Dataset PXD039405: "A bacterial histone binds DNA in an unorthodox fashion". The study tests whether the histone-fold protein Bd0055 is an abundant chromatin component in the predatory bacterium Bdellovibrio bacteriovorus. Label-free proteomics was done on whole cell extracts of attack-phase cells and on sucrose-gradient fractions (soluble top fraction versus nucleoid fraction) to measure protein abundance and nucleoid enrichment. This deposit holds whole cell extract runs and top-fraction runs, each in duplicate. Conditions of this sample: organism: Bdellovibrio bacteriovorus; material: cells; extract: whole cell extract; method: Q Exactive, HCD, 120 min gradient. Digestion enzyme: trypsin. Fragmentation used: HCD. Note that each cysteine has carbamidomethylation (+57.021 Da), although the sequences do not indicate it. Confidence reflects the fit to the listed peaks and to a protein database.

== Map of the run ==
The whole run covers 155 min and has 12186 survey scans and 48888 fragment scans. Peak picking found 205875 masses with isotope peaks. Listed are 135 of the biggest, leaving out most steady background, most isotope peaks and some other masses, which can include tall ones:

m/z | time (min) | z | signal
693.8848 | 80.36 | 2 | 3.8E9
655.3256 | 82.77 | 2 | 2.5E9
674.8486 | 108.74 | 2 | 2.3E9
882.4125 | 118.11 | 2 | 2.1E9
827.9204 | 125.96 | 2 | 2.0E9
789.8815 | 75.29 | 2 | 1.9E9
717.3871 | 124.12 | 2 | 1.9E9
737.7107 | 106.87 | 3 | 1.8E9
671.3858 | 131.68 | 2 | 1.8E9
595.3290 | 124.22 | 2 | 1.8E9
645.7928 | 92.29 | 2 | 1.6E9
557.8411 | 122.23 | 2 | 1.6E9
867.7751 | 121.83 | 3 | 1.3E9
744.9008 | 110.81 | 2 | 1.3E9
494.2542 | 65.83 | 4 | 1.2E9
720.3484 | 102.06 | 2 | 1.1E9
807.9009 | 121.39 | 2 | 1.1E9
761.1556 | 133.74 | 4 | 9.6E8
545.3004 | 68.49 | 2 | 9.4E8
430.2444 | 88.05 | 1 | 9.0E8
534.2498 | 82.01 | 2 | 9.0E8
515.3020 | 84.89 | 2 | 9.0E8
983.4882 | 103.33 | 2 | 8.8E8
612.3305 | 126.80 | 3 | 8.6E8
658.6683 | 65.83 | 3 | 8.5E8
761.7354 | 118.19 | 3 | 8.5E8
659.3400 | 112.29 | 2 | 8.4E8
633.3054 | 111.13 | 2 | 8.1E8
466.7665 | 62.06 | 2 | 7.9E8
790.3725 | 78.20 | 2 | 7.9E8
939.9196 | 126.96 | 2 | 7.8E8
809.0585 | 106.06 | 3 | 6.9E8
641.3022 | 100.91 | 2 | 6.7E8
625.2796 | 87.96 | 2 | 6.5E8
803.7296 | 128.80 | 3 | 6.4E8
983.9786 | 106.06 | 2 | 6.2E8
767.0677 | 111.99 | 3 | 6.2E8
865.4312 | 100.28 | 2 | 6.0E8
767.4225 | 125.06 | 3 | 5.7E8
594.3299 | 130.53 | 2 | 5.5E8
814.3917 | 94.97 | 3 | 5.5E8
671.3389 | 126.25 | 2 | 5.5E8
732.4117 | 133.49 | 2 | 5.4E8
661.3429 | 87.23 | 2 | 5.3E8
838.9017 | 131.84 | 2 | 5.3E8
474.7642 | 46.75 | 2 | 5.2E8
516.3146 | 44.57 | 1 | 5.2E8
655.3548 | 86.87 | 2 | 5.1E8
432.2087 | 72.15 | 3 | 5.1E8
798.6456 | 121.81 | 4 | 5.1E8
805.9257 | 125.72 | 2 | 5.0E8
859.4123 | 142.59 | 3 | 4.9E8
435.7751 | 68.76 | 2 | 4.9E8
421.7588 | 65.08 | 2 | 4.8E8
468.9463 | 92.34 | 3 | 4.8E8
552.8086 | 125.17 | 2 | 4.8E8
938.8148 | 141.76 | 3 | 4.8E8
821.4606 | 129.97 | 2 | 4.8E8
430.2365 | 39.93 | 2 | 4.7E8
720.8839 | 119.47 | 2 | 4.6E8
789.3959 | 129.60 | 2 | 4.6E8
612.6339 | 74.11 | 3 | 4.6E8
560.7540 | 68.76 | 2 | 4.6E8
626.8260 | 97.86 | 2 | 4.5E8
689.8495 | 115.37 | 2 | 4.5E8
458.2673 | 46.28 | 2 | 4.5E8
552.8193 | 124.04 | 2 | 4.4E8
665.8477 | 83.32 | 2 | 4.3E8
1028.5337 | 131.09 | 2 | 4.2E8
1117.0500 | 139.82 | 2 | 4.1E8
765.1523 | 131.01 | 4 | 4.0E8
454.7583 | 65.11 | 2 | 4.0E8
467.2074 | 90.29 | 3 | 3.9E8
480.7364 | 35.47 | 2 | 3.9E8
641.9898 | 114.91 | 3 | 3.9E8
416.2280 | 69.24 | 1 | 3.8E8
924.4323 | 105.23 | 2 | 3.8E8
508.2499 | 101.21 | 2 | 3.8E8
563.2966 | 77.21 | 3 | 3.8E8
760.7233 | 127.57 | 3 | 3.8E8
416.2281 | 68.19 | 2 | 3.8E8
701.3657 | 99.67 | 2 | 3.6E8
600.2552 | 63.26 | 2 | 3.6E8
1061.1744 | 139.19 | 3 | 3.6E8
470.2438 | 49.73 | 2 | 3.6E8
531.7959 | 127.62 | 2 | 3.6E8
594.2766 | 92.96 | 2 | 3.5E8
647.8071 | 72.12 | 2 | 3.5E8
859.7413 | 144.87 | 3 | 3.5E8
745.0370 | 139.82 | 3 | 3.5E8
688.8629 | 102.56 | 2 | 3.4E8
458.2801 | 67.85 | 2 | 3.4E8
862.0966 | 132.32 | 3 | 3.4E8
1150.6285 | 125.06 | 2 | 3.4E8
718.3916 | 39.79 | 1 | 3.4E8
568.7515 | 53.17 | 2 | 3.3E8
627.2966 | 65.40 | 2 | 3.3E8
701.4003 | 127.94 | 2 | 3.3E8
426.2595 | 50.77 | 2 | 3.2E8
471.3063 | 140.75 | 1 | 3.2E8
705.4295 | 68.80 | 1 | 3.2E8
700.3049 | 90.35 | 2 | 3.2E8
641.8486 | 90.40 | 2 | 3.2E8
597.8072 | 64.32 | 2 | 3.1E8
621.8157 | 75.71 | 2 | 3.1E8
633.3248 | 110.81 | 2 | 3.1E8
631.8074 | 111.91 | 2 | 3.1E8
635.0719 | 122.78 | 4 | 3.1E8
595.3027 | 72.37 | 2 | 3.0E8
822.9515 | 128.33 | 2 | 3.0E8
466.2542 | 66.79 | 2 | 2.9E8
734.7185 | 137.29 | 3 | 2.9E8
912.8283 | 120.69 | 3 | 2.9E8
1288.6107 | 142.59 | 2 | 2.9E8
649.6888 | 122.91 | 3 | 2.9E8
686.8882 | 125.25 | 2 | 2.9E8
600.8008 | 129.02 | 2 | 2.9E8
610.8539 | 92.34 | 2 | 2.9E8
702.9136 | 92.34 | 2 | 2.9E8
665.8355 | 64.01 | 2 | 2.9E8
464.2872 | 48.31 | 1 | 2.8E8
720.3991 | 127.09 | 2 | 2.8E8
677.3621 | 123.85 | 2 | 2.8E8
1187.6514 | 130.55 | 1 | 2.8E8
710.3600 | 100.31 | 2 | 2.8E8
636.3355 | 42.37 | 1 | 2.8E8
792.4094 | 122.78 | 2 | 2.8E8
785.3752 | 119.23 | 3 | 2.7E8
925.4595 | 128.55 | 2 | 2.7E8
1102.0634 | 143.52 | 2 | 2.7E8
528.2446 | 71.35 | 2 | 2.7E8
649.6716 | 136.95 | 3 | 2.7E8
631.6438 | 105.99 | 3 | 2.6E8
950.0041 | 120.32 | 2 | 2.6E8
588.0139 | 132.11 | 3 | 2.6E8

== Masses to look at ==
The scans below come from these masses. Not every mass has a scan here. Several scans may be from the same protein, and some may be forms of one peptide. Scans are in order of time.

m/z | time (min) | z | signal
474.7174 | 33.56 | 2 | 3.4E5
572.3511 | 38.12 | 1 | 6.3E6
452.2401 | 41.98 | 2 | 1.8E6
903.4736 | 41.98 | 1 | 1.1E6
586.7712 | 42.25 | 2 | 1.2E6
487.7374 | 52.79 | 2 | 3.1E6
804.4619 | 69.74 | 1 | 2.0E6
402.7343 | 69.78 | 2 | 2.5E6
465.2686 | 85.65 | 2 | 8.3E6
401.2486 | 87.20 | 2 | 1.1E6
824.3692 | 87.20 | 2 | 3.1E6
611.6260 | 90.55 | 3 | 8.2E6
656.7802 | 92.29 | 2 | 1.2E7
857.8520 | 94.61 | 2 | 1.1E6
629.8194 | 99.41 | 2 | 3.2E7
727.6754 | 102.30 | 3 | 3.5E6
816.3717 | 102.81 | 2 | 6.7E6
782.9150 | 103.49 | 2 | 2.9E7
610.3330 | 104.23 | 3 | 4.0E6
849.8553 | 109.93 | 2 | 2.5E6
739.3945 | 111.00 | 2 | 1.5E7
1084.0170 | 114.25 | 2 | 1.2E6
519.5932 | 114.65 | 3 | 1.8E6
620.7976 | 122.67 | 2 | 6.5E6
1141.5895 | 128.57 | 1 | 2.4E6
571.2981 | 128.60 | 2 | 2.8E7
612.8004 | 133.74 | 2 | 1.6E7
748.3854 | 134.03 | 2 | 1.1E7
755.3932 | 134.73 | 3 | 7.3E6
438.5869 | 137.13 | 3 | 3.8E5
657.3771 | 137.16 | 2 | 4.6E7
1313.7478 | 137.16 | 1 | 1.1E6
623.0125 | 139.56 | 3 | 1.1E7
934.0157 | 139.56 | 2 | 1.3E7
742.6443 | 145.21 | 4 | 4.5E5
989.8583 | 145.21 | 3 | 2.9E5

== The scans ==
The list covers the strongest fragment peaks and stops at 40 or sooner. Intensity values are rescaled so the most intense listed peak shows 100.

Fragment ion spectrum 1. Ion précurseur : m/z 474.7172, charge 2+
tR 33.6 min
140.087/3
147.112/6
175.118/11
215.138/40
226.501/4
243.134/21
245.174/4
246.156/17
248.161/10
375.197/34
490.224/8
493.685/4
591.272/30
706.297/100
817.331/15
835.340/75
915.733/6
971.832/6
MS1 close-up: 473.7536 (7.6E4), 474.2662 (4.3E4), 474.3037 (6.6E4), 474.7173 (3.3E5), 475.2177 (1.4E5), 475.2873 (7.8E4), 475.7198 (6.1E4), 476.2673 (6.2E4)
Assignments: 175.12 is y1, 215.14 is a2, 243.13 is b2, 246.16 is y2, 375.20 is y3, 490.22 is y4, 591.27 is y5, 706.30 is y6, 817.33 is y7-18, 835.34 is y7
What it could be:
1. IEDTDEAR, probability 99%

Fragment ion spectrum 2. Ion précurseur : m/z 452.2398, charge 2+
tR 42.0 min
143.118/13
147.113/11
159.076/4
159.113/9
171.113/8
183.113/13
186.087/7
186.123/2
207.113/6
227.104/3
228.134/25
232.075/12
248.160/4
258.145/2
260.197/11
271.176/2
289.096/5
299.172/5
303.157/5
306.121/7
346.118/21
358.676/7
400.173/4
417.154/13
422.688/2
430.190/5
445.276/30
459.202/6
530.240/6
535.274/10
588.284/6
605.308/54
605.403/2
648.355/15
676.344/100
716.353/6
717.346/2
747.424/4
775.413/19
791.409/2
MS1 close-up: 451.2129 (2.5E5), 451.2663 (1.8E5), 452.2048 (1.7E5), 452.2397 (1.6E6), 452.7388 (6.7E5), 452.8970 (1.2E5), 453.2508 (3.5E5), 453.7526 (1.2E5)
Assignments: 143.12 is internal AV-28, 147.11 is y1, 171.11 is internal AV, 186.09 is internal GQ, 228.13 is b3, 232.08 is internal AC, 260.20 is y2, 271.18 is a4, 289.10 is internal ACG, 299.17 is b4, 303.16 is y5^2, 346.12 is internal CGQ, 417.15 is internal ACGQ, 445.28 is y4, 459.20 is b5, 588.28 is y5-17, 605.31 is y5, 676.34 is y6, 775.41 is y7
What it could be:
1. GAVACGQLK, probability 99%

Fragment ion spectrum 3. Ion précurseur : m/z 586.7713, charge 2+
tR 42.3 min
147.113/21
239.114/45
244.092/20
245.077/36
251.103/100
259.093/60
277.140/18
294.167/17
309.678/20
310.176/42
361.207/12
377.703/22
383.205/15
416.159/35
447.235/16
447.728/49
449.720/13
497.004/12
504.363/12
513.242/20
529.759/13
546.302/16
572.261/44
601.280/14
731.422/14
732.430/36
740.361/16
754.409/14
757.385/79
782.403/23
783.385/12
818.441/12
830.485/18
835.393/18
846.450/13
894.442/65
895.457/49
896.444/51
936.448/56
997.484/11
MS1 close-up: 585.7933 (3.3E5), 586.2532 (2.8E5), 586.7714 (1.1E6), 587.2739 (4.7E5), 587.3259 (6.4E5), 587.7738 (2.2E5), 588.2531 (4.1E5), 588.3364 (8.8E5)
Assignments: 244.09 is internal NE, 251.10 is a2, 259.09 is y2-18, 294.17 is internal HR, 416.16 is b3, 447.73 is y7^2, 513.24 is b8^2, 572.26 is b4, 601.28 is y5, 740.36 is y6-17, 757.39 is y6, 782.40 is b6, 894.44 is y7, 896.44 is b7
What it could be:
1. DYHRPINEE, probability 99%

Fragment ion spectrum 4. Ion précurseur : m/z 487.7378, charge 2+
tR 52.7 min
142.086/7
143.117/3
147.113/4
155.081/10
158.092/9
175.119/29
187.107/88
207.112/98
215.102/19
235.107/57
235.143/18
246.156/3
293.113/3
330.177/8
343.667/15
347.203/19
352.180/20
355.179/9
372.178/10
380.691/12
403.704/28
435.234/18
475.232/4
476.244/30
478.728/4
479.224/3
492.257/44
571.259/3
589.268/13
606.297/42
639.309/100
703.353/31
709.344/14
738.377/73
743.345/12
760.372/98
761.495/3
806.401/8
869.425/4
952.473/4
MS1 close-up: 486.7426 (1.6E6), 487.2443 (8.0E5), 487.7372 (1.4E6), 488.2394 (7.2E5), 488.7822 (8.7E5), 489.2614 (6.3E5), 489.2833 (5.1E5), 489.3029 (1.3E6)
Assignments: 155.08 is internal GP, 158.09 is y1-17, 175.12 is y1, 187.11 is a2, 215.10 is b2, 343.67 is y6-17^2, 352.18 is y6^2, 372.18 is y7-17^2, 380.69 is y7^2, 435.23 is y3, 475.23 is y4-17, 478.73 is precursor-18^2, 479.22 is precursor-17^2, 492.26 is y4, 589.27 is y5-17, 606.30 is y5, 703.35 is y6, 743.35 is y7-17, 760.37 is y7
What it could be:
1. DVGPNGPYR, probability 99%

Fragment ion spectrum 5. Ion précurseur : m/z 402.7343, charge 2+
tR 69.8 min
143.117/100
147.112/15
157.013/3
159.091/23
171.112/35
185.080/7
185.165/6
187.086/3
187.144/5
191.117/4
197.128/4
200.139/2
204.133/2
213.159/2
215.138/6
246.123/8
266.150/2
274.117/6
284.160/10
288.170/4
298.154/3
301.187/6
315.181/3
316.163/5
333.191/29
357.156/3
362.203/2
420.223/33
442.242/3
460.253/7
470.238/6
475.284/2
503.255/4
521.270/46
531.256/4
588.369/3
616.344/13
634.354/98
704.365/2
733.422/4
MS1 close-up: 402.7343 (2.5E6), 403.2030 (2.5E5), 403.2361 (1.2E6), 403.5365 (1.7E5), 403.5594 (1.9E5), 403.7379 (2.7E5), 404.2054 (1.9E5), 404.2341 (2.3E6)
Assignments: 143.12 is a2, 147.11 is y1, 159.09 is imm(W), 171.11 is b2, 185.17 is internal VL-28, 187.14 is internal LT-28, 197.13 is internal LT-18, 213.16 is internal VL, 215.14 is internal LT, 246.12 is internal SW-28, 274.12 is internal SW, 315.18 is y2-18, 316.16 is y2-17, 333.19 is y2, 420.22 is y3, 503.26 is y4-18, 521.27 is y4, 616.34 is y5-18, 634.35 is y5, 733.42 is y6
What it could be:
1. AVLTSWK, probability 99%

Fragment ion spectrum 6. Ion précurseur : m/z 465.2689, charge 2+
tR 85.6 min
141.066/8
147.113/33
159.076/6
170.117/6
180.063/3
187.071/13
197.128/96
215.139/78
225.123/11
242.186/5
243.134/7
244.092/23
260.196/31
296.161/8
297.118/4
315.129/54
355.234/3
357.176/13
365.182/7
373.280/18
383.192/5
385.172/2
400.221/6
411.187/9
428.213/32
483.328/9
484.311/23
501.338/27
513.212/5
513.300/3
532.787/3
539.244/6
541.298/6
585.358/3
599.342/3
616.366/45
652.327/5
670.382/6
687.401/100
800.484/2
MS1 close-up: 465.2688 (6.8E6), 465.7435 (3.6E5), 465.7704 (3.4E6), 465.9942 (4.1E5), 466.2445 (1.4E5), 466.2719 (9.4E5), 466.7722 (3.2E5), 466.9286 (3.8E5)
Assignments: 147.11 is y1, 159.08 is internal AD-28, 187.07 is internal AD, 215.14 is a2, 225.12 is b2-18, 242.19 is y2-18, 243.13 is b2, 244.09 is internal DQ, 260.20 is y2, 296.16 is b3-18, 315.13 is internal ADQ, 355.23 is internal QLL, 357.18 is internal DQL, 373.28 is y3, 411.19 is b4-18, 428.21 is internal IADQ, 483.33 is y4-18, 484.31 is y4-17, 501.34 is y4, 539.24 is b5-18, 599.34 is y5-17, 616.37 is y5, 652.33 is b6-18, 670.38 is y6-17, 687.40 is y6, 800.48 is y7
What it could be:
1. EIADQLLK, probability 50%
2. EIADQILK, probability 50%

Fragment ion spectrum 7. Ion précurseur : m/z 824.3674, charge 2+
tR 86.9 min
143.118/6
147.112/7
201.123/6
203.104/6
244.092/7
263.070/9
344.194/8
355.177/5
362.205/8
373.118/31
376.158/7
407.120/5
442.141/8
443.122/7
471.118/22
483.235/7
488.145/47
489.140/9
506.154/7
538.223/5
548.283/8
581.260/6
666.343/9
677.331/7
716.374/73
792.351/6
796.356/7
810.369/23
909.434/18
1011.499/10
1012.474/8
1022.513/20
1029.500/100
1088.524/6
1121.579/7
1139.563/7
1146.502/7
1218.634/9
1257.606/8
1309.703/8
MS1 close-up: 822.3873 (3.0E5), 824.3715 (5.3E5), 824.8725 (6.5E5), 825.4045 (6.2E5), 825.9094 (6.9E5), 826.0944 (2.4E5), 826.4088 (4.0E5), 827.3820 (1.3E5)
Assignments: 147.11 is y1, 244.09 is b2, 263.07 is internal M[Oxidation]D, 344.19 is y3-18, 355.18 is internal PAW, 362.21 is y3, 373.12 is b3-18, 483.24 is internal PAWQ, 488.15 is b4-18, 506.15 is b4, 548.28 is y4, 716.37 is y6, 1011.50 is y9-18, 1012.47 is y9-17, 1029.50 is y9, 1257.61 is y11
What it could be:
1. ENM[Oxidation]DLPTDPAWQSK, probability 99%

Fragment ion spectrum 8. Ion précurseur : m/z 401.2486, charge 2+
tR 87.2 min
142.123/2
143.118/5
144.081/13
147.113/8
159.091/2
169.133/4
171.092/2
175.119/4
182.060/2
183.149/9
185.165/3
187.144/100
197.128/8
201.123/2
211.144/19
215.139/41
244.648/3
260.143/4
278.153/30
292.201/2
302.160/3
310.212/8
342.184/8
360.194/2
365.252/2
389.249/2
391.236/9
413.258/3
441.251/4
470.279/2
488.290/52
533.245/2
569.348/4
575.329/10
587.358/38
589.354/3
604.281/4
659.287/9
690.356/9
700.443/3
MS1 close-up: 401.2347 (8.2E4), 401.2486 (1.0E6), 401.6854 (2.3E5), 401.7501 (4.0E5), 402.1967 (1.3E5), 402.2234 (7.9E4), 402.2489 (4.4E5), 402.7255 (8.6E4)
Assignments: 147.11 is y1, 183.15 is internal PL-28, 187.14 is a2, 197.13 is b2-18, 211.14 is internal PL, 215.14 is b2, 244.65 is y4^2, 260.14 is y2-18, 278.15 is y2, 310.21 is internal LVP, 342.18 is internal PLM, 391.24 is y3, 441.25 is internal VPLM, 470.28 is y4-18, 488.29 is y4, 587.36 is y5, 700.44 is y6
What it could be:
1. TLVPLMK, probability 99%

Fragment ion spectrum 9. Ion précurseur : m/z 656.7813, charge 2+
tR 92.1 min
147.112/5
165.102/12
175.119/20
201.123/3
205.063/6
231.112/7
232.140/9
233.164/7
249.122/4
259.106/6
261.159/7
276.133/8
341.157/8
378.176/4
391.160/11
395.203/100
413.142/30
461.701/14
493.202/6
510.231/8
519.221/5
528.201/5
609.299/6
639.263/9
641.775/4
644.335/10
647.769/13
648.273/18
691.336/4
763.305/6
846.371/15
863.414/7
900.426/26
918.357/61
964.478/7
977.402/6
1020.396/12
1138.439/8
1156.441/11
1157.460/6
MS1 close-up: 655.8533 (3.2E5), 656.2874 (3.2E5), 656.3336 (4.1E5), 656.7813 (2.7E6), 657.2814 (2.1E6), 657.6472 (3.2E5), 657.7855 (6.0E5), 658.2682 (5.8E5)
Assignments: 175.12 is y1, 232.14 is y2, 378.18 is y3-17, 395.20 is y3, 493.20 is y4-17, 510.23 is y4, 647.77 is precursor-18^2, 648.27 is precursor-17^2, 918.36 is b9, 1138.44 is b11
What it could be:
1. KEGCAEGADYGR, probability 35%

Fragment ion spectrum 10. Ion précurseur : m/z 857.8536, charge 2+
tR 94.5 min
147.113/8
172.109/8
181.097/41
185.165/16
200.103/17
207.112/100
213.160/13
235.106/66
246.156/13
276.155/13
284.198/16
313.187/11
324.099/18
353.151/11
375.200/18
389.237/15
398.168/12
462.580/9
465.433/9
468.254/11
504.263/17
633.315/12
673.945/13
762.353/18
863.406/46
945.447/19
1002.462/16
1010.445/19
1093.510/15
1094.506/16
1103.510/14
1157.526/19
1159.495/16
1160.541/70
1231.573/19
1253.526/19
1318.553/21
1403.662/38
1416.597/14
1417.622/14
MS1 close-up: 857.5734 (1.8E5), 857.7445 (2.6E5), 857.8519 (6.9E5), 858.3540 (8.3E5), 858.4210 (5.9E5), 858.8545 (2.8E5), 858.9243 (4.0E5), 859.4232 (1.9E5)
Assignments: 147.11 is y1, 207.11 is a2, 235.11 is b2, 276.16 is y2, 324.10 is internal YC, 389.24 is y3, 398.17 is b3, 504.26 is y4, 633.32 is y5, 762.35 is y6, 863.41 is y7, 1010.45 is y8, 1093.51 is y9-64, 1094.51 is y9-64+i, 1157.53 is y9, 1253.53 is y10-64, 1416.60 is y11-64
What it could be:
1. AYYCFM[Oxidation]TEEDIEK, probability 99%

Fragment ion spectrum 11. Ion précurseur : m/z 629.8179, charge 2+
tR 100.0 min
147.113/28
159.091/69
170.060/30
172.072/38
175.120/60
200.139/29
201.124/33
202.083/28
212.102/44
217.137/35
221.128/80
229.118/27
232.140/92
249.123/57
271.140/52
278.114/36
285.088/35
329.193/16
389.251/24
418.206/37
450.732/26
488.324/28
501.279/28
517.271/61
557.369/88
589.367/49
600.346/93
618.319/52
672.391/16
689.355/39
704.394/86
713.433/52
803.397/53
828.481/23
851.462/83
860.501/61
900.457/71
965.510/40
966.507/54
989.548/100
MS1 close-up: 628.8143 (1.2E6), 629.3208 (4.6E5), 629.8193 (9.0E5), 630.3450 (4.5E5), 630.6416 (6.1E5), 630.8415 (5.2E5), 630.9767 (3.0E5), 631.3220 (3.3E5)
Assignments: 147.11 is y1, 159.09 is imm(W), 557.37 is y5, 672.39 is y6, 828.48 is y8
What it could be:
1. WDEGVDPVTLK, probability 90%
Likely also present: MLSNVESDLPNATVADGR, charge 3, m/z 630.31; its peaks: 175.12 is y1, 232.14 is y2, 418.21 is y4, 517.27 is y5, 618.32 is y6, 689.36 is y7, 803.40 is y8, 900.46 is y9

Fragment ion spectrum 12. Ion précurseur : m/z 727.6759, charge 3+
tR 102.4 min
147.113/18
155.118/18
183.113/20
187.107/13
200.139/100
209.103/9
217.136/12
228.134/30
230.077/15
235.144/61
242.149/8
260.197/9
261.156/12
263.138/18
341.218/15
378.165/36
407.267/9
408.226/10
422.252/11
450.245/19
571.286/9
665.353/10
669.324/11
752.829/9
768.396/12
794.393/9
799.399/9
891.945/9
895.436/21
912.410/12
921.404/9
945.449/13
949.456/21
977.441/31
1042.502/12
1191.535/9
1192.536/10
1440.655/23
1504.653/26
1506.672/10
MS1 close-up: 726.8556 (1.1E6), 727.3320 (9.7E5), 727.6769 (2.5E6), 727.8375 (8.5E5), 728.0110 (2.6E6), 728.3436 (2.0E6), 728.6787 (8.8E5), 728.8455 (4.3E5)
Assignments: 147.11 is y1, 200.14 is a2, 209.10 is internal AH, 228.13 is b2, 242.15 is internal LQ, 260.20 is y2, 341.22 is b3, 407.27 is y3, 450.25 is internal LQAH, 665.35 is y5, 752.83 is y12^2, 794.39 is y6, 895.44 is y7, 945.45 is y16-64^2, 977.44 is y16^2, 1440.66 is y12-64, 1504.65 is y12
What it could be:
1. NLLQAHPSDYM[Oxidation]TEEEFLK, probability 99%

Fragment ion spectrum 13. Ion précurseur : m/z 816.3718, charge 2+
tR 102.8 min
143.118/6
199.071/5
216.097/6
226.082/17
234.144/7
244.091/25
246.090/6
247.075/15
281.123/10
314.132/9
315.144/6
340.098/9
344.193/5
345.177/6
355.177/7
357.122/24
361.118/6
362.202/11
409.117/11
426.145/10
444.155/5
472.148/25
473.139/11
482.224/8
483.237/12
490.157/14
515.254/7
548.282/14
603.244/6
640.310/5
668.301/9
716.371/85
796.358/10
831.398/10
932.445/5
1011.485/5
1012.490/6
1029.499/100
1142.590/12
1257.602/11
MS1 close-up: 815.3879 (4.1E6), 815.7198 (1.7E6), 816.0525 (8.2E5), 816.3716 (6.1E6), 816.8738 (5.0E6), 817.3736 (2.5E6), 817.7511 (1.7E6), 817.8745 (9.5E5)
Compared with scan 7, the neutral mass is about 15.99 Da lighter. Recurring here: scan 7's b2, y3, y4, y6, y9 and y11. Shifted by that mass: that scan's b4 to 490.16.
Assignments: 216.10 is a2, 226.08 is b2-18, 234.14 is y2, 244.09 is b2, 246.09 is internal NM, 247.08 is internal MD, 314.13 is internal PTD, 315.14 is internal WQ, 344.19 is y3-18, 345.18 is y3-17, 355.18 is internal PAW, 357.12 is b3-18, 361.12 is internal NMD, 362.20 is y3, 472.15 is b4-18, 473.14 is b4-17, 482.22 is internal PTDPA, 483.24 is internal PAWQ, 490.16 is b4, 515.25 is y9^2, 548.28 is y4, 603.24 is b5, 668.30 is internal PTDPAW, 716.37 is y6, 831.40 is y7, 932.45 is y8, 1011.49 is y9-18, 1012.49 is y9-18+i, 1029.50 is y9, 1142.59 is y10, 1257.60 is y11
What it could be:
1. ENMDLPTDPAWQSK, probability 99%

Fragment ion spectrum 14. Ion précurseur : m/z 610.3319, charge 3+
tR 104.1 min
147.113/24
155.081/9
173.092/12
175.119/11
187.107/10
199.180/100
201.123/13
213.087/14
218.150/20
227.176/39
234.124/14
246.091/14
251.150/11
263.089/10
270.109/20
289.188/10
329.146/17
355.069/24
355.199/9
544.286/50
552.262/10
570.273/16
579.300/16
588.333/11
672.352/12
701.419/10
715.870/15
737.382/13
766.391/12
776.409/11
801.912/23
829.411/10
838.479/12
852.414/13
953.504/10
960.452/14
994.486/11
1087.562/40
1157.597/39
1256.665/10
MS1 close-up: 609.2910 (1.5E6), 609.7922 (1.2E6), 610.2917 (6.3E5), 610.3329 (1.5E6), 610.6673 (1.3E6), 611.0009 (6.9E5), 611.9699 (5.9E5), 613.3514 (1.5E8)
Assignments: 147.11 is y1, 155.08 is internal AT-18, 173.09 is internal AT, 187.11 is internal SV, 199.18 is a2, 201.12 is y2-17, 218.15 is y2, 227.18 is b2, 251.15 is internal HL, 289.19 is y3, 579.30 is y11^2, 588.33 is y6, 672.35 is y13^2, 701.42 is y7, 715.87 is y14^2, 766.39 is y15^2, 801.91 is y16^2, 838.48 is y8, 953.50 is y9, 1157.60 is y11, 1256.67 is y12
What it could be:
1. IIATSSVGFDHLDIAAAK, probability 99%

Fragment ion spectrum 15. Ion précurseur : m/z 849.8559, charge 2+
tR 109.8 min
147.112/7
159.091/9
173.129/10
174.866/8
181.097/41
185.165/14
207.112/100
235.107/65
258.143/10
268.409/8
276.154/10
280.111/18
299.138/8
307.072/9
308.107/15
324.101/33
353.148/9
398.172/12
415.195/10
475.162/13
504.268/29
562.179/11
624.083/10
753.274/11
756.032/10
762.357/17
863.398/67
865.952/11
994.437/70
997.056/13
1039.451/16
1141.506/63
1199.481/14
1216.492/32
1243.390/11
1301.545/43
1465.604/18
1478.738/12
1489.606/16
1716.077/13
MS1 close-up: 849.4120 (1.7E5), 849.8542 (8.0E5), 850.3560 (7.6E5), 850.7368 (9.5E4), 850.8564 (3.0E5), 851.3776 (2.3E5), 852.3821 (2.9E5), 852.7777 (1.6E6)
Compared with scan 10, the neutral mass is about 16.00 Da lighter. Recurring here: that scan's b2, b3, y1, y2, y4, y6 and y7. Shifted by that mass: that scan's y8 to 994.44, y9 to 1141.51.
Assignments: 147.11 is y1, 207.11 is a2, 235.11 is b2, 258.14 is y2-18, 276.15 is y2, 280.11 is internal CF-28, 308.11 is internal CF, 324.10 is internal YC, 398.17 is b3, 475.16 is internal TEED, 504.27 is y4, 762.36 is y6, 863.40 is y7, 994.44 is y8, 1141.51 is y9, 1301.55 is y10
What it could be:
1. AYYCFMTEEDIEK, probability 99%

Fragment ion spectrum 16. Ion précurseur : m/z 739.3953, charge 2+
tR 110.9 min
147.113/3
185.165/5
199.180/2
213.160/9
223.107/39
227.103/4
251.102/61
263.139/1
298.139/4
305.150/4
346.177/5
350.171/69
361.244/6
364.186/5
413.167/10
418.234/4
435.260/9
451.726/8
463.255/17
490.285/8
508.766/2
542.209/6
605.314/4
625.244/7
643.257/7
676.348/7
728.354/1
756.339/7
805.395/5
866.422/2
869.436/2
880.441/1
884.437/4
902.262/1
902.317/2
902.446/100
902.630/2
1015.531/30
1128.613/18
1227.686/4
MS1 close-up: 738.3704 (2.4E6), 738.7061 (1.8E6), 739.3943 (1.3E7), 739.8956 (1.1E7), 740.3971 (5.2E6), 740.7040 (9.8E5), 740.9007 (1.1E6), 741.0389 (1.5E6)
Assignments: 147.11 is y1, 185.17 is internal VI-28, 213.16 is internal VI, 223.11 is a2, 227.10 is internal PE, 251.10 is b2, 263.14 is internal YV, 298.14 is internal PEA, 350.17 is b3, 361.24 is y3, 413.17 is internal PEAD, 435.26 is a4, 451.73 is y8^2, 463.26 is b4, 490.29 is y4, 542.21 is internal PEADE, 605.31 is y5, 643.26 is internal PEADET, 676.35 is y6, 805.40 is y7, 884.44 is y8-18, 902.45 is y8, 1015.53 is y9, 1128.61 is y10, 1227.69 is y11
What it could be:
1. SYVILPEADETLK, probability 99%

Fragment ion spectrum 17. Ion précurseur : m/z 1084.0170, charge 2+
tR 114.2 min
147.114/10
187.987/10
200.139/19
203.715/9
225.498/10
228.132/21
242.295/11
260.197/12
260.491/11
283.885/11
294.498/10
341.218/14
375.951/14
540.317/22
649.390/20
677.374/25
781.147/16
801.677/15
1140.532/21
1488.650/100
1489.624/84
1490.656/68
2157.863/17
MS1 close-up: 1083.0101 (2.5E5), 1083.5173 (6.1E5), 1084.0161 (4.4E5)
Assignments: 147.11 is y1, 200.14 is a2, 228.13 is b2, 260.20 is y2, 341.22 is b3, 540.32 is b5, 677.37 is b6, 1488.65 is y12
What it could be:
1. NLLQAHPSDYMTEEEFLK with an M+2 precursor, probability 90%

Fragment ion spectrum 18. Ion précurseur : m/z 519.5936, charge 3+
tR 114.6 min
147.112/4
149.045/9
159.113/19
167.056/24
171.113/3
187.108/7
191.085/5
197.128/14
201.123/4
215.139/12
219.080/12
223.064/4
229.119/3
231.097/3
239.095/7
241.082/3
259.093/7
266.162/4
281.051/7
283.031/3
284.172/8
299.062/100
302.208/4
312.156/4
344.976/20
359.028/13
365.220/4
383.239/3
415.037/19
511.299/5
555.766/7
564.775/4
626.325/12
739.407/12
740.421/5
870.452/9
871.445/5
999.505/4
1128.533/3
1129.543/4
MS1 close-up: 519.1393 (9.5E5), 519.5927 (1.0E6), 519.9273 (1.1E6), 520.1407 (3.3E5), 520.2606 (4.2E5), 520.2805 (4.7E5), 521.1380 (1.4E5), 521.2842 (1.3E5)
Assignments: 147.11 is y1, 215.14 is a2, 266.16 is y2-18, 284.17 is y2, 312.16 is b3-18, 383.24 is y3, 511.30 is y4, 555.77 is y9-18^2, 564.78 is y9^2, 626.33 is y5, 739.41 is y6, 870.45 is y7, 999.51 is y8, 1128.53 is y9, 1129.54 is y9+i
What it could be:
1. ELSVEEMLDQVHK, probability 99%

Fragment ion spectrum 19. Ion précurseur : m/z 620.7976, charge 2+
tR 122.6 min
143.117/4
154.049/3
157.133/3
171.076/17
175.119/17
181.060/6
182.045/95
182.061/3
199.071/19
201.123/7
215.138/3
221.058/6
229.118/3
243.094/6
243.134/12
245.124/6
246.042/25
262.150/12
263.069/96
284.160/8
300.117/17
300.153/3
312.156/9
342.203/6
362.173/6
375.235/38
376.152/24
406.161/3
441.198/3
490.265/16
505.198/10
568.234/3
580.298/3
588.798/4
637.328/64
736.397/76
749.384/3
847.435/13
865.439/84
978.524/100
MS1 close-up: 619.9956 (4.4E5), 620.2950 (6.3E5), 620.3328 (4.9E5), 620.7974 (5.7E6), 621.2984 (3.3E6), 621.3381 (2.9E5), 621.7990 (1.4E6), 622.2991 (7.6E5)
Assignments: 175.12 is y1, 199.07 is b2-64, 201.12 is internal IS, 215.14 is internal LE-28, 229.12 is internal EV, 243.13 is internal LE, 245.12 is y2-17, 262.15 is y2, 263.07 is b2, 312.16 is b3-64, 342.20 is internal LEV, 362.17 is internal VFD, 375.24 is y3, 376.15 is b3, 441.20 is b4-64, 490.27 is y4, 505.20 is b4, 588.80 is precursor-64^2, 637.33 is y5, 736.40 is y6, 847.44 is y7-18, 865.44 is y7, 978.52 is y8
What it could be:
1. DM[Oxidation]LEVFDISR, probability 99%

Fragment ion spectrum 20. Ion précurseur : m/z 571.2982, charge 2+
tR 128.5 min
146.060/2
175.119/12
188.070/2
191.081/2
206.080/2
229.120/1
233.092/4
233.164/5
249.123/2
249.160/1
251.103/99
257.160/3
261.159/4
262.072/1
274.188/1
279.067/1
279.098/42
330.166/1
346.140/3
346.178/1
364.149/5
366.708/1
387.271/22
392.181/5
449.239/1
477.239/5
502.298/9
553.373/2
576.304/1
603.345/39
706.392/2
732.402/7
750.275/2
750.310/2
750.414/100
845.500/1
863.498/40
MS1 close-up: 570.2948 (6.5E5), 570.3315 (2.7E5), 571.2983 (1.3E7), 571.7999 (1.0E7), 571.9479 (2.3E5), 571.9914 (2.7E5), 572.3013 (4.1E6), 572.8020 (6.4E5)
Assignments: 175.12 is y1, 229.12 is internal DL, 233.16 is internal IF-28, 249.12 is internal FT, 251.10 is a2, 257.16 is y2-17, 261.16 is internal IF, 274.19 is y2, 279.10 is b2, 330.17 is internal TDL, 346.14 is internal FTD-18, 364.15 is internal FTD, 366.71 is y6-18^2, 387.27 is y3, 392.18 is b3, 502.30 is y4, 603.35 is y5, 732.40 is y6-18, 750.41 is y6, 863.50 is y7
What it could be:
1. DYIFTDLVR, probability 99%

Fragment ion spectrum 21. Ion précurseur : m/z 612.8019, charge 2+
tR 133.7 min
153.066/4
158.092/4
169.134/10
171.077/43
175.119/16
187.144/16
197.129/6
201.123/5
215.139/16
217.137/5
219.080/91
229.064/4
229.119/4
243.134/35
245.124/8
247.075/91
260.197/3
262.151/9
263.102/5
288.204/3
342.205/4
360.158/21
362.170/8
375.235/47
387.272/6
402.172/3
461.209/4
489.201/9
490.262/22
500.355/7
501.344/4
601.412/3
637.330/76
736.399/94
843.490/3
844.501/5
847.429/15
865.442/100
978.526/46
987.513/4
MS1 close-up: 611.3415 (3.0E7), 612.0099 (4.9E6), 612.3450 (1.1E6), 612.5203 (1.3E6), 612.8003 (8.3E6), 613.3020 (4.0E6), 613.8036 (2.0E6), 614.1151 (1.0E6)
Against scan 19, the neutral mass is about 15.99 Da lighter. The peaks in common include scan 19's y1, y2, y3, y4, y5, y6, y7 and y8. Shifted by that mass: that scan's b2 to 247.08, b3 to 360.16, b4 to 489.20.
Assignments: 158.09 is y1-17, 175.12 is y1, 201.12 is internal IS, 215.14 is internal LE-28, 219.08 is a2, 229.06 is b2-18, 229.12 is internal EV, 243.13 is internal LE, 245.12 is y2-17, 247.08 is b2, 262.15 is y2, 263.10 is internal FD, 342.21 is internal LEV, 360.16 is b3, 362.17 is internal VFD, 375.24 is y3, 461.21 is a4, 489.20 is b4, 490.26 is y4, 637.33 is y5, 736.40 is y6, 847.43 is y7-18, 865.44 is y7, 978.53 is y8
What it could be:
1. DMLEVFDISR, probability 99%

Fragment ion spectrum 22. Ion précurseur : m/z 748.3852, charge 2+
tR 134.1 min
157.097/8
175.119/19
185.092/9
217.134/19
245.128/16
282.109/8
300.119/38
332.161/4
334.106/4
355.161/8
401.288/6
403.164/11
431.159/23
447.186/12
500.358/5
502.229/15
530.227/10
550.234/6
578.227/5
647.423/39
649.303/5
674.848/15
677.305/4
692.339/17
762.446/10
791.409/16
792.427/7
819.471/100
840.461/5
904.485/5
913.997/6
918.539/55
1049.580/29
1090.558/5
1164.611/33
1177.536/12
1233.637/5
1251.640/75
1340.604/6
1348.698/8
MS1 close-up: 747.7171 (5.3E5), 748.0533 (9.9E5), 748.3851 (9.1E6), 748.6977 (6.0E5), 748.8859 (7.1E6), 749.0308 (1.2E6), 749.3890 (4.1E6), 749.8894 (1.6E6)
Assignments: 157.10 is internal VG, 175.12 is y1, 185.09 is internal PS, 217.13 is a2, 245.13 is b2, 282.11 is internal PSD-18, 300.12 is internal PSD, 332.16 is b3, 334.11 is internal SDM, 401.29 is y3, 403.16 is internal DMVG, 431.16 is internal PSDM, 447.19 is b4, 500.36 is y4, 530.23 is internal PSDMV, 550.23 is a5, 578.23 is b5, 647.42 is y5, 674.85 is y12^2, 762.45 is y6, 819.47 is y7, 918.54 is y8, 1049.58 is y9, 1164.61 is y10, 1233.64 is y11-18, 1251.64 is y11, 1348.70 is y12
What it could be:
1. FPSDMVGDFVLLR, probability 99%

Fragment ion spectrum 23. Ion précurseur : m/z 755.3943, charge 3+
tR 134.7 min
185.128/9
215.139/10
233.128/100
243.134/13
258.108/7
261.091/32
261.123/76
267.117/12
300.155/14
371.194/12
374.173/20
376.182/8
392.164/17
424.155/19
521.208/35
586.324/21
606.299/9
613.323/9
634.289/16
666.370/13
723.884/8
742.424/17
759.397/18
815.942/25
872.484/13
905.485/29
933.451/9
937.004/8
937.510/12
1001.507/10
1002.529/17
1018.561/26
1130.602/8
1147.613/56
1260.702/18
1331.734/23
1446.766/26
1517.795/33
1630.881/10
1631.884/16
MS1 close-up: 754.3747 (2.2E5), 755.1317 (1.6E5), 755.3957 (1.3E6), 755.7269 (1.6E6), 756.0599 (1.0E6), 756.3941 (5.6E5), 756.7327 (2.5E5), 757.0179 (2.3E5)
Assignments: 185.13 is internal LA, 215.14 is internal EI-28, 233.13 is a2, 243.13 is internal EI, 258.11 is internal ADA, 261.09 is internal ME, 261.12 is b2, 300.16 is internal LAD, 371.19 is internal LADA, 374.17 is internal MEI, 376.18 is y3, 392.16 is b3, 424.16 is internal YME, 521.21 is b4, 586.32 is y5, 606.30 is a5, 634.29 is b5, 666.37 is y11^2, 723.88 is y12^2, 742.42 is y6, 759.40 is y13^2, 815.94 is y14^2, 872.48 is y15^2, 905.49 is y7, 933.45 is b8, 937.00 is y16^2, 937.51 is y16^2+i, 1002.53 is y17^2, 1018.56 is y8, 1130.60 is y9-17, 1147.61 is y9, 1260.70 is y10, 1331.73 is y11, 1446.77 is y12, 1517.80 is y13, 1630.88 is y14, 1631.88 is y14+i
What it could be:
1. PYMEILADAIELYRPLNDK, probability 99%

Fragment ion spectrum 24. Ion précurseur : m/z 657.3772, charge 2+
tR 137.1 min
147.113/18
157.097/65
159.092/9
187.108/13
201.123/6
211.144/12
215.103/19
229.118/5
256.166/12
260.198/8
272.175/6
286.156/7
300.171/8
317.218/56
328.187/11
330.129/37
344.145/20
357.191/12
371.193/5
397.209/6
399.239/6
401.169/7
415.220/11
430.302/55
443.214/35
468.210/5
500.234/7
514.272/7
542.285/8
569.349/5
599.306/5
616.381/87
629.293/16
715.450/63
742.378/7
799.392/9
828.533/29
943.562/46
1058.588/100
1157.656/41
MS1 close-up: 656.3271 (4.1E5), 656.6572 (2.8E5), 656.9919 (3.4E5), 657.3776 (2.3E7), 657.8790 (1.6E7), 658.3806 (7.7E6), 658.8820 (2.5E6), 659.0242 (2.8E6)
Assignments: 147.11 is y1, 157.10 is b2, 159.09 is imm(W), 187.11 is internal VD-28, 201.12 is internal DL-28, 215.10 is internal VD, 229.12 is internal DL, 256.17 is b3, 260.20 is y2, 272.18 is internal WL-28, 286.16 is internal VW, 300.17 is internal WL, 317.22 is y3, 328.19 is internal DLV, 330.13 is internal VDD, 344.15 is internal DDL, 357.19 is internal WLG, 371.19 is b4, 399.24 is internal LVW, 430.30 is y4, 443.21 is internal VDDL, 468.21 is b5-18, 599.31 is b6, 616.38 is y5, 715.45 is y6, 828.53 is y7, 943.56 is y8, 1058.59 is y9, 1157.66 is y10
What it could be:
1. GVVDDLVWLGLK, probability 99%

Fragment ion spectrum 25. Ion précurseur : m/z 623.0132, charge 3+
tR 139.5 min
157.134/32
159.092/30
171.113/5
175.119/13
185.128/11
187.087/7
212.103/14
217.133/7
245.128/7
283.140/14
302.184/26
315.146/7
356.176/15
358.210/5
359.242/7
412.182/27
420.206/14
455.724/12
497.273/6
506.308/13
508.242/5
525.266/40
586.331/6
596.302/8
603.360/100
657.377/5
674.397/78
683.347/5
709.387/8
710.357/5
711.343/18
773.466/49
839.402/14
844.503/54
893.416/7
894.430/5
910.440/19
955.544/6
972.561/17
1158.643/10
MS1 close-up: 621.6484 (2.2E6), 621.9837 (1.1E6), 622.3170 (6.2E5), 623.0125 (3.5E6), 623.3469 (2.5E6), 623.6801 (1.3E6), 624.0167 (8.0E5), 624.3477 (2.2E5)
Assignments: 157.13 is a2, 159.09 is imm(W), 171.11 is internal AV, 175.12 is y1, 185.13 is b2, 212.10 is internal PN, 217.13 is internal PF-28, 245.13 is internal PF, 283.14 is internal PNA, 302.18 is y5^2, 315.15 is internal WQ, 358.21 is internal PFL, 359.24 is y3, 412.18 is internal PNAE, 506.31 is y4, 525.27 is internal PNAEL, 586.33 is y5-17, 596.30 is b6, 603.36 is y5, 657.38 is y6-17, 674.40 is y6, 709.39 is b7, 711.34 is internal PNAELW, 773.47 is y7, 844.50 is y8, 955.54 is y9-17, 972.56 is y9, 1158.64 is y10
What it could be:
1. ALPNAELWQAVAPFLAR, probability 98%

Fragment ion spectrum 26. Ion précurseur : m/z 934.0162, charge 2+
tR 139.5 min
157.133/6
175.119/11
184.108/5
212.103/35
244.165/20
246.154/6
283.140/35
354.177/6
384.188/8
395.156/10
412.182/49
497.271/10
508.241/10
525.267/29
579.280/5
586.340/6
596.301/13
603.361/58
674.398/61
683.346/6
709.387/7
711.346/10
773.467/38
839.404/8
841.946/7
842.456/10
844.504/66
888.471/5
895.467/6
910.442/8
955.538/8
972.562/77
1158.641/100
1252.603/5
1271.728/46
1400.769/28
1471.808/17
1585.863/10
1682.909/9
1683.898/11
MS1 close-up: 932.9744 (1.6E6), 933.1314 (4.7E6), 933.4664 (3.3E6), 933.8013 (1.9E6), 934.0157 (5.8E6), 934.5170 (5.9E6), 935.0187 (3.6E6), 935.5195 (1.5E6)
Same neutral mass as scan 25, at another charge and at about the same time. The peaks in common include scan 25's b7, y1, y5, y6, y7, y8, y9 and y10.
Assignments: 157.13 is a2, 175.12 is y1, 184.11 is internal PN-28, 212.10 is internal PN, 246.15 is y2, 283.14 is internal PNA, 412.18 is internal PNAE, 525.27 is internal PNAEL, 579.28 is b6-17, 586.34 is y5-17, 596.30 is b6, 603.36 is y5, 674.40 is y6, 709.39 is b7, 711.35 is internal PNAELW, 773.47 is y7, 844.50 is y8, 895.47 is b8, 955.54 is y9-17, 972.56 is y9, 1158.64 is y10, 1271.73 is y11, 1400.77 is y12, 1471.81 is y13, 1682.91 is y15, 1683.90 is y15+i
What it could be:
1. ALPNAELWQAVAPFLAR, probability 99%

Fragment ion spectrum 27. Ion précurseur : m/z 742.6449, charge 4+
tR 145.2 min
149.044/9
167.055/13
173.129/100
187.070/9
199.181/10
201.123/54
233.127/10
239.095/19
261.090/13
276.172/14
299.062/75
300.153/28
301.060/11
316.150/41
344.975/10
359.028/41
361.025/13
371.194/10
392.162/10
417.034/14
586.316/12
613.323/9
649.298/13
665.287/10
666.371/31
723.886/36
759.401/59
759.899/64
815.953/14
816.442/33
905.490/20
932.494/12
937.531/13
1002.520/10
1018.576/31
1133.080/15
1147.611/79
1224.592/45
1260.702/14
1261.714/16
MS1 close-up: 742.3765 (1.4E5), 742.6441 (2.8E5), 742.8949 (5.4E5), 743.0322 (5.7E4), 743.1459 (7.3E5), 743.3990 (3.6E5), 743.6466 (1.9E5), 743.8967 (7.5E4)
Compared with scan 23, the neutral mass is about 703.39 Da heavier. Shared peaks include scan 23's y8, y9, y10, y11^2, y12^2, y13^2, y14^2 and y17^2. Shifted by that mass: that scan's b4 to 1224.59 (b10 here).
Assignments: 173.13 is a2, 187.07 is internal AD, 201.12 is b2, 261.09 is internal ME, 276.17 is internal FK, 300.15 is internal LAD, 316.15 is b3, 371.19 is internal LADA, 392.16 is internal PYM, 586.32 is y5, 666.37 is y11^2, 723.89 is y12^2, 759.40 is y13^2, 759.90 is y13^2+i, 815.95 is y14^2, 905.49 is y7, 1002.52 is y17^2, 1018.58 is y8, 1147.61 is y9, 1224.59 is b10, 1260.70 is y10, 1261.71 is y10+i
What it could be:
1. SLDLFKPYMEILADAIELYRPLNDK, probability 99%

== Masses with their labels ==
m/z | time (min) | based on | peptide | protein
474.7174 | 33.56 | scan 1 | IEDTDEAR | gltX
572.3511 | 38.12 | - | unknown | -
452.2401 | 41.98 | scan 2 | GAVACGQLK | gltX
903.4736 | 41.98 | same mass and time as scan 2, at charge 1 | GAVACGQLK | gltX
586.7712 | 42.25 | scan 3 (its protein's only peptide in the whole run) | DYHRPINEE | Inner membrane protein YgaP-like transmembrane domain-containing protein (Q6MJ94) (rests on one peptide)
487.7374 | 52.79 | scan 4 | DVGPNGPYR | gltX
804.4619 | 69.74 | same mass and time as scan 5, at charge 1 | AVLTSWK | gltX
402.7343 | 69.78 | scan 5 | AVLTSWK | gltX
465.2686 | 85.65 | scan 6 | EIADQLLK (I or L uncertain) | gltX
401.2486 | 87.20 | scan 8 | TLVPLMK | gltX
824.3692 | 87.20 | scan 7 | ENM[Oxidation]DLPTDPAWQSK | gltX
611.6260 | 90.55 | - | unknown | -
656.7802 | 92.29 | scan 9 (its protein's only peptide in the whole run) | KEGCAEGADYGR (only a guess) | Uncharacterized protein (Q6MIY3), if the peptide is right (rests on one peptide)
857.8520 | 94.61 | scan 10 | AYYCFM[Oxidation]TEEDIEK | gltX
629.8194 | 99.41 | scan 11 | WDEGVDPVTLK | gltX
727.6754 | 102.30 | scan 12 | NLLQAHPSDYM[Oxidation]TEEEFLK | gltX
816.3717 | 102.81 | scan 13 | ENMDLPTDPAWQSK | gltX
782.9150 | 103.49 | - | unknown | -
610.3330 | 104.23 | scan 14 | IIATSSVGFDHLDIAAAK | Hxdroxypyruvate reductase (Q6MIG3)
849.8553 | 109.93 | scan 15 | AYYCFMTEEDIEK | gltX
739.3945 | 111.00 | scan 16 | SYVILPEADETLK | gltX
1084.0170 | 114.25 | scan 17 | NLLQAHPSDYMTEEEFLK with an M+2 precursor | gltX
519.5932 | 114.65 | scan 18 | ELSVEEMLDQVHK | Hxdroxypyruvate reductase (Q6MIG3)
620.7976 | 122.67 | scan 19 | DM[Oxidation]LEVFDISR | gltX
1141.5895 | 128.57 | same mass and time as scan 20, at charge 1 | DYIFTDLVR | gltX
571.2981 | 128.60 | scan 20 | DYIFTDLVR | gltX
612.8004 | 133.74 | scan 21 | DMLEVFDISR | gltX
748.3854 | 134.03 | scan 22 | FPSDMVGDFVLLR | gltX
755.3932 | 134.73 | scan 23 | PYMEILADAIELYRPLNDK | gltX
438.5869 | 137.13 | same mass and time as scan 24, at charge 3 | GVVDDLVWLGLK | gltX
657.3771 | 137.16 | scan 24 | GVVDDLVWLGLK | gltX
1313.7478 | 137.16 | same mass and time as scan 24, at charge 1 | GVVDDLVWLGLK | gltX
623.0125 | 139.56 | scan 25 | ALPNAELWQAVAPFLAR | gltX
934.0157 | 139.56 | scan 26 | ALPNAELWQAVAPFLAR | gltX
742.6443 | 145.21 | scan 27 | SLDLFKPYMEILADAIELYRPLNDK | gltX
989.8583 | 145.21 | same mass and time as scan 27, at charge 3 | SLDLFKPYMEILADAIELYRPLNDK | gltX

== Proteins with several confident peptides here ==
- Scans 1, 2, 4, 5, 6, 7, 8, 10, 11, 12, 13, 15, 16, 17, 19, 20, 21, 22, 23, 24, 25, 26 and 27: 18 peptides of Glutamate--tRNA ligase (gltX, Q6MKR6). These scans cover residues 47-54, 62-93, 103-110, 114-126, 171-179, 184-196, 265-273, 304-313, 336-404, 410-434 and 469-475 of its 490 residues.
- Scans 14 and 18: 2 peptides of Hxdroxypyruvate reductase (Bd3195, Q6MIG3). These scans cover residues 31-43 and 71-88 of its 319 residues.